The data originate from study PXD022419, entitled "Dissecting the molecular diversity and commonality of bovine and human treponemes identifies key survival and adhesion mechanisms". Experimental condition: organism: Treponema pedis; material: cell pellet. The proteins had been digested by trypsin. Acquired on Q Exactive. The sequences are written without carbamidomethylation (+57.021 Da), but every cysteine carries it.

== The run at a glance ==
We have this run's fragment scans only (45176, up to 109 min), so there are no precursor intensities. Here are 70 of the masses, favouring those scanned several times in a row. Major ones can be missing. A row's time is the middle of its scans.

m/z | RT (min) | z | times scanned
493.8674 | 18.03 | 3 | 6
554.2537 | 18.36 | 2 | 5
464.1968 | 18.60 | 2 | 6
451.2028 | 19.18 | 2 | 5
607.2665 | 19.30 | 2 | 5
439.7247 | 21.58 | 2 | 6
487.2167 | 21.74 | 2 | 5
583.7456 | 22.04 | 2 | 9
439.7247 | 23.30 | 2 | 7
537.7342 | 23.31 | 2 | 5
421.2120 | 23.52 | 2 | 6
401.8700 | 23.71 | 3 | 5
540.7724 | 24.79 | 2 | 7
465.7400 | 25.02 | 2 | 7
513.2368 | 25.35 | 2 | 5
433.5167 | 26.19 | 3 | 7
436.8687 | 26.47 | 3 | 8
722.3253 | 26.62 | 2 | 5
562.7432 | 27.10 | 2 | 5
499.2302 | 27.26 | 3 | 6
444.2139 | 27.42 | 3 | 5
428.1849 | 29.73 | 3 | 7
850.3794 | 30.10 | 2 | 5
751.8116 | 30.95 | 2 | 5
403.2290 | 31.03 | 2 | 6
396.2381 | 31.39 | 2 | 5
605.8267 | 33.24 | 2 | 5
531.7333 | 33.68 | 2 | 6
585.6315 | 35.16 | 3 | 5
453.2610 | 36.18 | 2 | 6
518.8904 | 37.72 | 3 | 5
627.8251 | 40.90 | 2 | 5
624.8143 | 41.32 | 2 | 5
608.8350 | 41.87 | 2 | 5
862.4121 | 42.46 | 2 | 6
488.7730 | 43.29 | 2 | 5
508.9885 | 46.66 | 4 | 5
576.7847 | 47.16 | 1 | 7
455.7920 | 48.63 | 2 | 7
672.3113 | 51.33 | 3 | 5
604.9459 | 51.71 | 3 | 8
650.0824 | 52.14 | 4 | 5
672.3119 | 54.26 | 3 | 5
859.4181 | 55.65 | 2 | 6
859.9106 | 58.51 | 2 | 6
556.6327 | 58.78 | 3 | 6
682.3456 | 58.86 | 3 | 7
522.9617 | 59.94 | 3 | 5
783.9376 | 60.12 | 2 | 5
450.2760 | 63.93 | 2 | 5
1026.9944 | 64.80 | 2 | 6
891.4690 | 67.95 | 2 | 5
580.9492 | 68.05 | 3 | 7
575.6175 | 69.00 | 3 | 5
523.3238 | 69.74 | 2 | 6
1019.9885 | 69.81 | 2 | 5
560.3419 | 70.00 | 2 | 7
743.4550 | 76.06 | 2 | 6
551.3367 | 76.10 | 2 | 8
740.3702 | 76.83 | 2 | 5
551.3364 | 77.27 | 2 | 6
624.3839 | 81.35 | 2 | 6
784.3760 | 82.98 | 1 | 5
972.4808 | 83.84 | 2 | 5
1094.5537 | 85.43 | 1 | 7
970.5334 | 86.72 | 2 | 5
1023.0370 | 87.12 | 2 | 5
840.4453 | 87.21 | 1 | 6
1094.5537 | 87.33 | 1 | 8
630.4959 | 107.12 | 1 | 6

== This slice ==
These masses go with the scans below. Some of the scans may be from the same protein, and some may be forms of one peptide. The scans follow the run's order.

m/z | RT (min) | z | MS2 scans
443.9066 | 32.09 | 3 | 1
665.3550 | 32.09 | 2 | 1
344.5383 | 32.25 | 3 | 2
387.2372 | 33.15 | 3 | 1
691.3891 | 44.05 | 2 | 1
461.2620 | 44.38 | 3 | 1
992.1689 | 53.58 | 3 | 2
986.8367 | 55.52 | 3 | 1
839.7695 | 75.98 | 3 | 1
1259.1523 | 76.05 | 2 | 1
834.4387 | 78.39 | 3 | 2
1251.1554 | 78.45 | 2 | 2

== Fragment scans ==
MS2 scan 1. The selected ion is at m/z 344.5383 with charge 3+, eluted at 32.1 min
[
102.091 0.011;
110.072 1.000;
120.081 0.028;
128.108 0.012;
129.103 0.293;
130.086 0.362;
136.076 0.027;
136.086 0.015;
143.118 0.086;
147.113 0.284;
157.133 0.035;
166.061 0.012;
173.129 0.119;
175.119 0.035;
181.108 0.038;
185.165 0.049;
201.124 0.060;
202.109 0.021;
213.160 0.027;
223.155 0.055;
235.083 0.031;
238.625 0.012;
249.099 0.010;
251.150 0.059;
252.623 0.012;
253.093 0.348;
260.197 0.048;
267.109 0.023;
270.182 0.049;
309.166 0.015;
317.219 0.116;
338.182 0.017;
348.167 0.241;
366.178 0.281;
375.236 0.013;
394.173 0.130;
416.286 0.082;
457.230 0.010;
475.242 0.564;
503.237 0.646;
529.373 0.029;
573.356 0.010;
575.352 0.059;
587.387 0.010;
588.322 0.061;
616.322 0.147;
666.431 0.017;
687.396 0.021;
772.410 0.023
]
First choice: HDIHLVGIK (near certain)
Fragment assignments: 147.113 = y1; 260.197 = y2; 317.219 = y3; 416.286 = y4; 529.373 = y5; 666.431 = y6; 253.093 = b2; 366.178 = b3; 503.237 = b4; 616.322 = b5; 772.410 = b7; 129.103 = y1-H2O; 130.086 = y1-NH3; 235.083 = b2-H2O; 348.167 = b3-H2O; 338.182 = a3; 475.242 = a4; 588.322 = a5; 185.165 = internal LV-CO; 213.160 = internal LV; 223.155 = internal IH-CO; 251.150 = internal IH; 270.182 = internal LVG; 110.072 = immonium H

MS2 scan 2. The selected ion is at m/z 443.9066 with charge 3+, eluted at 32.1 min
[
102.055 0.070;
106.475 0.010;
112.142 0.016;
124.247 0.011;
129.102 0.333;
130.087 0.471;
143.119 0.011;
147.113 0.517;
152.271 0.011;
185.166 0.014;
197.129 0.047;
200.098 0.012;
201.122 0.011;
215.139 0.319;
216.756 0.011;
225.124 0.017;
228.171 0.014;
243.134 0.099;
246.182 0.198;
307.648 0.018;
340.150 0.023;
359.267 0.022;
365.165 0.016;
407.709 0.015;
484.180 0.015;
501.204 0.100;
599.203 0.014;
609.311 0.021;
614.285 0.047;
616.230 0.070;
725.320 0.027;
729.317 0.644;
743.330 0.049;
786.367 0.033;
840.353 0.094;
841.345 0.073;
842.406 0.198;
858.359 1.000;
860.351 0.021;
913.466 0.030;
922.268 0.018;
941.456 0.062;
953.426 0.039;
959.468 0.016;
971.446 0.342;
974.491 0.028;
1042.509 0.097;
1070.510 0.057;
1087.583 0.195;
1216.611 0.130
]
First choice: IELDRNDDIVK (near certain)
Fragment assignments: 147.113 = y1; 246.182 = y2; 359.267 = y3; 974.491 = y8; 1087.583 = y9; 1216.611 = y10; 243.134 = b2; 971.446 = b8; 129.102 = y1-H2O; 130.087 = y1-NH3; 228.171 = y2-H2O; 225.124 = b2-H2O; 953.426 = b8-H2O; 215.139 = a2; 501.204 = internal DRND; 102.055 = immonium E

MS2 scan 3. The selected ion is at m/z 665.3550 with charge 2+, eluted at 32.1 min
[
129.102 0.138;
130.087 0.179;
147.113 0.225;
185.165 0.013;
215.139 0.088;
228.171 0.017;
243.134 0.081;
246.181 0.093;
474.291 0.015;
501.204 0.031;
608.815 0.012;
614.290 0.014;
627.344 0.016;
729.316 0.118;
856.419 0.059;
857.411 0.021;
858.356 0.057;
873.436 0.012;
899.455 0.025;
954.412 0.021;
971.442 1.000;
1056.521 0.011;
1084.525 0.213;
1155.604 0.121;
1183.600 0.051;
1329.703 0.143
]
Same neutral mass as scan 2, at another charge and at about the same time. Shared peaks include scan 2's b2, b8, y1 and y2.
First choice: IELDRNDDIVK (near certain)
Fragment assignments: 147.113 = y1; 246.181 = y2; 474.291 = y4; 608.815 = y10 2+; 243.134 = b2; 627.344 = b5; 856.419 = b7; 971.442 = b8; 1084.525 = b9; 1183.600 = b10; 129.102 = y1-H2O; 130.087 = y1-NH3; 228.171 = y2-H2O; 954.412 = b8-NH3; 215.139 = a2; 1155.604 = a10; 1329.703 = p; 501.204 = internal DRND

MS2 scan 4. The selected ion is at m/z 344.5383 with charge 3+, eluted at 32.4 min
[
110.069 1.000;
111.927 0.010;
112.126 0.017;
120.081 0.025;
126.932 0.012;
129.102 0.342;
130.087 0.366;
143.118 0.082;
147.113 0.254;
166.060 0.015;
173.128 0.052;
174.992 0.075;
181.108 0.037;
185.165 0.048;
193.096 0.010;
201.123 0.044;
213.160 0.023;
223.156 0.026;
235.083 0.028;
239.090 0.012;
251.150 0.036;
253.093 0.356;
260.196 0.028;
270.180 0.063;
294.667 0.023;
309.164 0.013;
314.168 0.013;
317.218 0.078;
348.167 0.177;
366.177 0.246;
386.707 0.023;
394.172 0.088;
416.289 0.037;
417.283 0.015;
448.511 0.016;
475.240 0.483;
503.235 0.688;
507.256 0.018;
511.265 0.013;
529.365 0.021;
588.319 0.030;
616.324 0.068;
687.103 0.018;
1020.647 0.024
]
The same precursor as scan 1 and at about the same time. Shared peaks include scan 1's b3, b4, b5, y1, y2, y3, y4 and y5.
First choice: HDIHLVGIK (near certain)
Fragment assignments: 147.113 = y1; 260.196 = y2; 317.218 = y3; 416.289 = y4; 529.365 = y5; 253.093 = b2; 366.177 = b3; 503.235 = b4; 616.324 = b5; 386.707 = b7 2+; 129.102 = y1-H2O; 130.087 = y1-NH3; 235.083 = b2-H2O; 348.167 = b3-H2O; 475.240 = a4; 185.165 = internal LV-CO; 213.160 = internal LV; 223.156 = internal IH-CO; 251.150 = internal IH; 270.180 = internal LVG; 110.069 = immonium H

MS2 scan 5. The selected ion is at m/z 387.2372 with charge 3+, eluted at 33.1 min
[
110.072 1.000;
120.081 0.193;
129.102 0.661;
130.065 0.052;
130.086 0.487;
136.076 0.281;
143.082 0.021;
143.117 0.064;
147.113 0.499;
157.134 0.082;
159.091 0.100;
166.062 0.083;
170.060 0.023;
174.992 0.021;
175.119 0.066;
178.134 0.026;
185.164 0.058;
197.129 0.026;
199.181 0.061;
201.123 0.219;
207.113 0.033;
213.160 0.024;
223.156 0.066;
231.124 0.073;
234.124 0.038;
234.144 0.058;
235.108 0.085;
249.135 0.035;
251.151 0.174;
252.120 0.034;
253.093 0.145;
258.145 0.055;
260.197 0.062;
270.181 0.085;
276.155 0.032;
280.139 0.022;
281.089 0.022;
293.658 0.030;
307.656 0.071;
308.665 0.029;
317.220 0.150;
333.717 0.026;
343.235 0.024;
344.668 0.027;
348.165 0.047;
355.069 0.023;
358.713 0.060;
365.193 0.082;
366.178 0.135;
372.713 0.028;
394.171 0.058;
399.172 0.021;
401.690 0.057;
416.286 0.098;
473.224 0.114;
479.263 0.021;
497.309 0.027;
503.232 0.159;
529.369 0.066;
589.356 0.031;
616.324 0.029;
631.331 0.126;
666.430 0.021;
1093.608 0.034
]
Against scan 1, the neutral mass is about 128.10 Da heavier. Recurring here: scan 1's y1, y2, y3, y4, y5 and y6. Moved by the same mass: that scan's b4 to 631.331 (b5 here).
First choice: KHDIHLVGIK (near certain)
Fragment assignments: 147.113 = y1; 260.197 = y2; 317.220 = y3; 416.286 = y4; 529.369 = y5; 666.430 = y6; 333.717 = y6 2+; 631.331 = b5; 372.713 = b6 2+; 129.102 = y1-H2O; 130.086 = y1-NH3; 249.135 = b2-NH3; 307.656 = b5-NH3 2+; 185.164 = internal LV-CO; 213.160 = internal LV; 223.156 = internal IH-CO; 251.151 = internal IH; 253.093 = internal HD; 270.181 = internal LVG; 366.178 = internal HDI; 479.263 = internal DIHL; 503.232 = internal HDIH; 110.072 = immonium H

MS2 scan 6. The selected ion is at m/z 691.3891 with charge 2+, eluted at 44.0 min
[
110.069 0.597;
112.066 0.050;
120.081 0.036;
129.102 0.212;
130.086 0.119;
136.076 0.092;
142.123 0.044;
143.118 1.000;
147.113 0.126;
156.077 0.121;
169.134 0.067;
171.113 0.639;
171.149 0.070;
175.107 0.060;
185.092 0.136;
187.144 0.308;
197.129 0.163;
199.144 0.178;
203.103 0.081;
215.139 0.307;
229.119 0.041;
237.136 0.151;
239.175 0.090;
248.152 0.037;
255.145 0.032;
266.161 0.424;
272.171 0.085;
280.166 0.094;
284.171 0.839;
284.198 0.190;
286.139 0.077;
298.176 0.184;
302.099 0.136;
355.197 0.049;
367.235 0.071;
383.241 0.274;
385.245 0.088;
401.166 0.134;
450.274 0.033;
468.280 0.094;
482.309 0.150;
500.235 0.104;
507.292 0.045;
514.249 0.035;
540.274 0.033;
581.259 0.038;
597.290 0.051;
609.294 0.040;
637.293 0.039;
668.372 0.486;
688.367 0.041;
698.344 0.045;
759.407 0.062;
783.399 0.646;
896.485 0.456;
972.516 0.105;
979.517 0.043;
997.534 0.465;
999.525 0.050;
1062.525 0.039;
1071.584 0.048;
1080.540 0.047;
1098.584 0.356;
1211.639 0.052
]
First choice: GILTTIDGEVVHK (near certain)
Fragment assignments: 147.113 = y1; 284.171 = y2; 383.241 = y3; 482.309 = y4; 668.372 = y6; 783.399 = y7; 896.485 = y8; 997.534 = y9; 171.113 = b2; 284.198 = b3; 385.245 = b4; 999.525 = b10; 129.102 = y1-H2O; 130.086 = y1-NH3; 266.161 = y2-H2O; 979.517 = y9-H2O; 367.235 = b4-H2O; 468.280 = b5-H2O; 143.118 = a2; 171.149 = internal VV-CO; 175.107 = internal TT-CO; 185.092 = internal TT-H2O; 187.144 = internal LT-CO; 197.129 = internal LT-H2O; 199.144 = internal VV; 203.103 = internal TT; 215.139 = internal LT; 229.119 = internal ID; 237.136 = internal VH; 286.139 = internal IDG; 302.099 = internal DGE; 401.166 = internal DGEV; 110.069 = immonium H

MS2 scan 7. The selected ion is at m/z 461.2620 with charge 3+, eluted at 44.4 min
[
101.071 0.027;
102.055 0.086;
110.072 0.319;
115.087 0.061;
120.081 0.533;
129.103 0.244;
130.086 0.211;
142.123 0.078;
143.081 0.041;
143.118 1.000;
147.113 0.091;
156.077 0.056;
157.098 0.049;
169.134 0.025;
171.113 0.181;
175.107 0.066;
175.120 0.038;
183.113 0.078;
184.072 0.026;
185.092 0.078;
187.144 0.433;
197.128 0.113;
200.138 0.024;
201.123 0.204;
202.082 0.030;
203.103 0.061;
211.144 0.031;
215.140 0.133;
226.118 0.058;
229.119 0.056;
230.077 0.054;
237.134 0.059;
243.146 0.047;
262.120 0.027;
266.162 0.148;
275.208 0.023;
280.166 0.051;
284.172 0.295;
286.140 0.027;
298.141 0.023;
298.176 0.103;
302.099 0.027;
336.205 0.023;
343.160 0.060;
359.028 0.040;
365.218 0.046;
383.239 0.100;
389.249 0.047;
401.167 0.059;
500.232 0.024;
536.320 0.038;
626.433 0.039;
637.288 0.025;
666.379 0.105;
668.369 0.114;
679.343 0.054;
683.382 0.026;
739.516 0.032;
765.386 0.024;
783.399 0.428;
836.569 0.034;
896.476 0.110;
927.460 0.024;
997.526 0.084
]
Same neutral mass as scan 6, in a different charge state and at about the same time. Recurring here: scan 6's b2, y1, y2, y3, y6, y7, y8 and y9.
First choice: GILTTIDGEVVHK (near certain)
Fragment assignments: 147.113 = y1; 284.172 = y2; 383.239 = y3; 668.369 = y6; 783.399 = y7; 896.476 = y8; 997.526 = y9; 171.113 = b2; 129.103 = y1-H2O; 130.086 = y1-NH3; 266.162 = y2-H2O; 765.386 = y7-H2O; 143.118 = a2; 175.107 = internal TT-CO; 185.092 = internal TT-H2O; 187.144 = internal LT-CO; 197.128 = internal LT-H2O; 201.123 = internal ID-CO; 203.103 = internal TT; 215.140 = internal LT; 229.119 = internal ID; 237.134 = internal VH; 286.140 = internal IDG; 302.099 = internal DGE; 336.205 = internal VVH; 401.167 = internal DGEV; 102.055 = immonium E; 110.072 = immonium H

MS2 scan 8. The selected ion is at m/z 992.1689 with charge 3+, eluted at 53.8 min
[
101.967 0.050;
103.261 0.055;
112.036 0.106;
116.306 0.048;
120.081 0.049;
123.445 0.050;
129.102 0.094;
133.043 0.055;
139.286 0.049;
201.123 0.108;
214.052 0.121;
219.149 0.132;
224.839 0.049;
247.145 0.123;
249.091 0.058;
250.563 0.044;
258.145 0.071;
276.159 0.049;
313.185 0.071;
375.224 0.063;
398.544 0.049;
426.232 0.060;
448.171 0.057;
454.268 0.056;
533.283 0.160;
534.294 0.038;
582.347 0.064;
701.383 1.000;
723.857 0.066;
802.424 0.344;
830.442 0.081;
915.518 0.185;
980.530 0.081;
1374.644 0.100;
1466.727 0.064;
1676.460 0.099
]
First choice: TM(+15.99)KPGSVIVDISIDQGGNCALTPAGTVEK (very likely)
Fragment assignments: 276.159 = y2; 375.224 = y3; 533.283 = y5; 701.383 = y7; 802.424 = y8; 915.518 = y9; 1374.644 = y14; 249.091 = b2; 830.442 = b8; 129.102 = y1-H2O; 258.145 = y2-H2O; 313.185 = b3-CH4SO; 201.123 = internal IS; 426.232 = internal PAGTV; 454.268 = internal PGSVI; 133.043 = immonium C(cam)

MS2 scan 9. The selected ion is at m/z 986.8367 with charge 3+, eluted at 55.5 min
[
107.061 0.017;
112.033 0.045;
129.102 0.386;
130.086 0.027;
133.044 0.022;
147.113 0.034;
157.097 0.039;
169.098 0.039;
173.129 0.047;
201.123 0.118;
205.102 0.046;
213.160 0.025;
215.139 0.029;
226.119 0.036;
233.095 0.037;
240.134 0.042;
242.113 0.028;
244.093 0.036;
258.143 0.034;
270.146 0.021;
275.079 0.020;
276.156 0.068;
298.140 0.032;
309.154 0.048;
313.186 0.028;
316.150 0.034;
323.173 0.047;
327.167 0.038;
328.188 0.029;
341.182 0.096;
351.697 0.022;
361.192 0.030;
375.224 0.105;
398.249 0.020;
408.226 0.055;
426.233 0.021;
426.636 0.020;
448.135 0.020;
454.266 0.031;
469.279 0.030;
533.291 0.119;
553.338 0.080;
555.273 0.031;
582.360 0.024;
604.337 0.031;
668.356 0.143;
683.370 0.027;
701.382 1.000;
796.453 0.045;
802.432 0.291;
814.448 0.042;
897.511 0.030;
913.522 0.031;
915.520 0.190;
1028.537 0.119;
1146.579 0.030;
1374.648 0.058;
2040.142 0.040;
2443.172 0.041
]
Relative to scan 8, this peptide measures about 16.00 Da lighter. Recurring here: scan 8's y2, y3, y5, y7, y8, y9 and y14. Moved by the same mass: scan 8's b2 to 233.095, b8 to 814.448.
First choice: TMKPGSVIVDISIDQGGNCALTPAGTVEK (near certain)
Fragment assignments: 147.113 = y1; 276.156 = y2; 375.224 = y3; 533.291 = y5; 604.337 = y6; 701.382 = y7; 802.432 = y8; 915.520 = y9; 1146.579 = y11; 1374.648 = y14; 233.095 = b2; 361.192 = b3; 814.448 = b8; 913.522 = b9; 1028.537 = b10; 129.102 = y1-H2O; 130.086 = y1-NH3; 258.143 = y2-H2O; 683.370 = y7-H2O; 897.511 = y9-H2O; 205.102 = a2; 169.098 = internal PA; 173.129 = internal IS-CO; 201.123 = internal IS; 213.160 = internal VI; 215.139 = internal LT; 226.119 = internal PAG; 242.113 = internal PGS; 244.093 = internal DQ; 270.146 = internal TPA; 275.079 = internal NC; 298.140 = internal DIS-H2O; 316.150 = internal DIS; 327.167 = internal TPAG; 328.188 = internal IVD; 341.182 = internal PGSV; 426.233 = internal PAGTV; 454.266 = internal PGSVI; 553.338 = internal PGSVIV; 555.273 = internal PAGTVE; 133.044 = immonium C(cam)

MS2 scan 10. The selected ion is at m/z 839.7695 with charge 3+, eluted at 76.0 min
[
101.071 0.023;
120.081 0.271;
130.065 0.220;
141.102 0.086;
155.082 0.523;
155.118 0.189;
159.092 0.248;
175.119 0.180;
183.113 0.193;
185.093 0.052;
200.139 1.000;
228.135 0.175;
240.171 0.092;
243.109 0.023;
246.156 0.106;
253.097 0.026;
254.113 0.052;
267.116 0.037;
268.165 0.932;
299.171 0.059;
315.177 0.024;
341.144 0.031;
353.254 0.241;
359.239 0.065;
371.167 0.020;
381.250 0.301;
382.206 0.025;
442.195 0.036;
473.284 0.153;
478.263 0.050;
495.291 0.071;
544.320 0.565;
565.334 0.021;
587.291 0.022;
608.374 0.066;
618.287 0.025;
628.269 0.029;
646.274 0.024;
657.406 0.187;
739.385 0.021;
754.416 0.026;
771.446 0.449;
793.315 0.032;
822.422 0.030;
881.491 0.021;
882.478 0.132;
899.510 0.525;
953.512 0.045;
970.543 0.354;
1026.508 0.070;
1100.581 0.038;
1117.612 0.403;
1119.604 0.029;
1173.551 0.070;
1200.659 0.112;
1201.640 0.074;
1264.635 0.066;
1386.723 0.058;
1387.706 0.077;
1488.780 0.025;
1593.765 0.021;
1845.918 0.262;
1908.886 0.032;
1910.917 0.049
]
First choice: NIPGLLPSSSTWM(+15.99)FAQNIANLAR (near certain)
Fragment assignments: 175.119 = y1; 246.156 = y2; 359.239 = y3; 473.284 = y4; 544.320 = y5; 657.406 = y6; 771.446 = y7; 899.510 = y8; 970.543 = y9; 1117.612 = y10; 1264.635 = y11; 228.135 = b2; 382.206 = b4; 495.291 = b5; 608.374 = b6; 754.416 = y7-NH3; 882.478 = y8-NH3; 953.512 = y9-NH3; 1100.581 = y10-NH3; 1386.723 = y12-CH4SO; 1845.918 = y17-CH4SO; 478.263 = b5-NH3; 200.139 = a2; 155.082 = internal PG; 185.093 = internal PS; 243.109 = internal QN; 268.165 = internal IPG; 299.171 = internal NIA; 381.250 = internal IPGL; 565.334 = internal PGLLPS; 101.071 = immonium Q; 120.081 = immonium F; 159.092 = immonium W

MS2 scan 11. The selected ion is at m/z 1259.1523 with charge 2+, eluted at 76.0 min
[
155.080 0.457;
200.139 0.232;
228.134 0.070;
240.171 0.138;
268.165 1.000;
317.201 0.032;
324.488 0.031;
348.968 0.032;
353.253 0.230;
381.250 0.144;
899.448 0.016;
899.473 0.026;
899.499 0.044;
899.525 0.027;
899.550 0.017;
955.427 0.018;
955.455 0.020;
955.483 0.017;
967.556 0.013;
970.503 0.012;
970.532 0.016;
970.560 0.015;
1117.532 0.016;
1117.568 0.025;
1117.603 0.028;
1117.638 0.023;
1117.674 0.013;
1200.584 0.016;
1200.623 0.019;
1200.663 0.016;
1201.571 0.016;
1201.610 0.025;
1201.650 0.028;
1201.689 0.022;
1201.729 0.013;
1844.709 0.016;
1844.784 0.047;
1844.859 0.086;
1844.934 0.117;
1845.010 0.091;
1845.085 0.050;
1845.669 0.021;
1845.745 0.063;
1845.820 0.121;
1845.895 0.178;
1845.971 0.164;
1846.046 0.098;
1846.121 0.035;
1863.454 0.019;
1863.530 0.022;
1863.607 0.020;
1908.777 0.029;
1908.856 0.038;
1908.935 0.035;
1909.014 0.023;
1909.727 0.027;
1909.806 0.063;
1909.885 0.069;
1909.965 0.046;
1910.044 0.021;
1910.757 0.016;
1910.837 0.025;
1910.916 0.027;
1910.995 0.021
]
The same neutral mass as scan 10, in a different charge state and at about the same time. The peaks in common include that scan's b2, y8, y9 and y10.
First choice: NIPGLLPSSSTWM(+15.99)FAQNIANLAR (toss-up)
Fragment assignments: 899.499 = y8; 970.532 = y9; 1117.603 = y10; 1909.885 = y17; 955.455 = y17 2+; 228.134 = b2; 1845.895 = y17-CH4SO; 1909.965 = b18-CH4SO; 200.139 = a2

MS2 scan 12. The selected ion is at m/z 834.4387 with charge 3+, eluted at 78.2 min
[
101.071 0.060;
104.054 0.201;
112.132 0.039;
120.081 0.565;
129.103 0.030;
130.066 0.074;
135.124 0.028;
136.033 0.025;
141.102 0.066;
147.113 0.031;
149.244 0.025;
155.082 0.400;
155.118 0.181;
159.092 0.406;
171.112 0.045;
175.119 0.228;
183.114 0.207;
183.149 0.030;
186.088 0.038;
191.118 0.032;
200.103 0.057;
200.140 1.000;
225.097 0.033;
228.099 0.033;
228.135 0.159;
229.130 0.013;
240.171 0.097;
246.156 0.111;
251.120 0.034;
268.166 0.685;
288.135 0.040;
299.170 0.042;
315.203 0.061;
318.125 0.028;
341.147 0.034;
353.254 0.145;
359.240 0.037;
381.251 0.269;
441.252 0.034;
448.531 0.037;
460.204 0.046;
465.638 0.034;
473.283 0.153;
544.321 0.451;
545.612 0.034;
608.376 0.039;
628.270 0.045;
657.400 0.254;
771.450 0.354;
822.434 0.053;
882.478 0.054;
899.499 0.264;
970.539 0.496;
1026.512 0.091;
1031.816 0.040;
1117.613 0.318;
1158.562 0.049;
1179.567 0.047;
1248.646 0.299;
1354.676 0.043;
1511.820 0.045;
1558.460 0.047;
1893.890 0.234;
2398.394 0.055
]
Relative to scan 10, the neutral mass is about 15.99 Da lighter. Shared peaks include that scan's y3, y4, y5, y6, y7, y8, y9 and y10. Shifted by that mass: that scan's y11 to 1248.646.
First choice: NIPGLLPSSSTWMFAQNIANLAR (near certain)
Fragment assignments: 175.119 = y1; 246.156 = y2; 359.240 = y3; 473.283 = y4; 544.321 = y5; 657.400 = y6; 771.450 = y7; 899.499 = y8; 970.539 = y9; 1117.613 = y10; 1248.646 = y11; 228.135 = b2; 608.376 = b6; 229.130 = y2-NH3; 882.478 = y8-NH3; 200.140 = a2; 155.082 = internal PG; 171.112 = internal GL; 186.088 = internal AN; 200.103 = internal AQ; 268.166 = internal IPG; 288.135 = internal TW; 299.170 = internal NIA; 318.125 = internal WM; 381.251 = internal IPGL; 460.204 = internal PSSST; 101.071 = immonium Q; 104.054 = immonium M; 120.081 = immonium F; 159.092 = immonium W

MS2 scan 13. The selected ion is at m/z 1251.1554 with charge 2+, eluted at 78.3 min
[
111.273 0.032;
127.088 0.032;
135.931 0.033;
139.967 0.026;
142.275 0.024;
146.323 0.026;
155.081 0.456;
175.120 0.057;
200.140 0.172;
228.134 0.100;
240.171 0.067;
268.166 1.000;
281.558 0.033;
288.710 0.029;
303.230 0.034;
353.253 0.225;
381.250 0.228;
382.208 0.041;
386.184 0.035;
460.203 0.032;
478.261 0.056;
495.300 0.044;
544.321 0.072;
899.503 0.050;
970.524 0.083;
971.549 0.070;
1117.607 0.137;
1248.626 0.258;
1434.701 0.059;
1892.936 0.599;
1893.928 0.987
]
The same neutral mass as scan 12, in a different charge state and at about the same time. The peaks in common include that scan's b2, y1, y5, y8, y9 and y10.
First choice: NIPGLLPSSSTWMFAQNIANLAR (very likely)
Fragment assignments: 175.120 = y1; 544.321 = y5; 899.503 = y8; 970.524 = y9; 1117.607 = y10; 1893.928 = y17; 228.134 = b2; 382.208 = b4; 495.300 = b5; 478.261 = b5-NH3; 200.140 = a2; 268.166 = internal IPG; 381.250 = internal IPGL; 460.203 = internal PSSST

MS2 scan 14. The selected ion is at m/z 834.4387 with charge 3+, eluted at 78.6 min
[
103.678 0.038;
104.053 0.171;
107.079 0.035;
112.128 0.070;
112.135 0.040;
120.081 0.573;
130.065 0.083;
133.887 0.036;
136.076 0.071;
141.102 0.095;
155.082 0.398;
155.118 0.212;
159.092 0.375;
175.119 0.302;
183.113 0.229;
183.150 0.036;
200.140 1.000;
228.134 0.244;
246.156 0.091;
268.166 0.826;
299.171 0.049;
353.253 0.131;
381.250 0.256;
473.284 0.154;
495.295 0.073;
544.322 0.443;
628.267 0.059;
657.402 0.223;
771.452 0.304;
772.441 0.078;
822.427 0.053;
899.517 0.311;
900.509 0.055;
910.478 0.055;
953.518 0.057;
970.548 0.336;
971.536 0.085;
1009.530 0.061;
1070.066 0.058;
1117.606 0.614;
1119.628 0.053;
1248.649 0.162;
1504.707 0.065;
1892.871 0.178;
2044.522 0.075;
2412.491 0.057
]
The same precursor as scan 12 and at about the same time. Recurring here: that scan's y4, y5, y6, y7, y8, y9, y10 and y11.
First choice: NIPGLLPSSSTWMFAQNIANLAR (near certain)
Fragment assignments: 175.119 = y1; 246.156 = y2; 473.284 = y4; 544.322 = y5; 657.402 = y6; 771.452 = y7; 899.517 = y8; 970.548 = y9; 1117.606 = y10; 1248.649 = y11; 228.134 = b2; 495.295 = b5; 953.518 = y9-NH3; 200.140 = a2; 155.082 = internal PG; 268.166 = internal IPG; 299.171 = internal NIA; 381.250 = internal IPGL; 104.053 = immonium M; 120.081 = immonium F; 159.092 = immonium W

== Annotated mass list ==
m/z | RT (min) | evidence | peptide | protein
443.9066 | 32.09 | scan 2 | IELDRNDDIVK | proton-translocating NAD(P)(+) transhydrogenase (S5ZNP3)
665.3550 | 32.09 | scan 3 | IELDRNDDIVK | proton-translocating NAD(P)(+) transhydrogenase (S5ZNP3)
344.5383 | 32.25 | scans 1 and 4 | HDIHLVGIK | proton-translocating NAD(P)(+) transhydrogenase (S5ZNP3)
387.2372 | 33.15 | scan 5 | KHDIHLVGIK | proton-translocating NAD(P)(+) transhydrogenase (S5ZNP3)
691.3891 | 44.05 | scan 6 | GILTTIDGEVVHK | proton-translocating NAD(P)(+) transhydrogenase (S5ZNP3)
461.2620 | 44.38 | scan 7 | GILTTIDGEVVHK | proton-translocating NAD(P)(+) transhydrogenase (S5ZNP3)
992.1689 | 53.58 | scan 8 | TM(+15.99)KPGSVIVDISIDQGGNCALTPAGTVEK | proton-translocating NAD(P)(+) transhydrogenase (S5ZNP3)
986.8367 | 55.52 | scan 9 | TMKPGSVIVDISIDQGGNCALTPAGTVEK | proton-translocating NAD(P)(+) transhydrogenase (S5ZNP3)
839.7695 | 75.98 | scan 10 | NIPGLLPSSSTWM(+15.99)FAQNIANLAR | proton-translocating NAD(P)(+) transhydrogenase (S5ZNP3)
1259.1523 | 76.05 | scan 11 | NIPGLLPSSSTWM(+15.99)FAQNIANLAR (uncertain) | proton-translocating NAD(P)(+) transhydrogenase (S5ZNP3), if the peptide is right
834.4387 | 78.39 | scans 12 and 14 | NIPGLLPSSSTWMFAQNIANLAR | proton-translocating NAD(P)(+) transhydrogenase (S5ZNP3)
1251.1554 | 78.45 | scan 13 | NIPGLLPSSSTWMFAQNIANLAR | proton-translocating NAD(P)(+) transhydrogenase (S5ZNP3)

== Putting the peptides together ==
- Scans 1, 2, 3, 4, 5, 6, 7, 8, 9, 10, 12, 13 and 14: 6 peptides of proton-translocating NAD(P)(+) transhydrogenase (TPE_1738, S5ZNP3, Treponema pedis). These scans cover residues 276-337 and 345-368 of its 376 residues. Scan 11 may belong here too.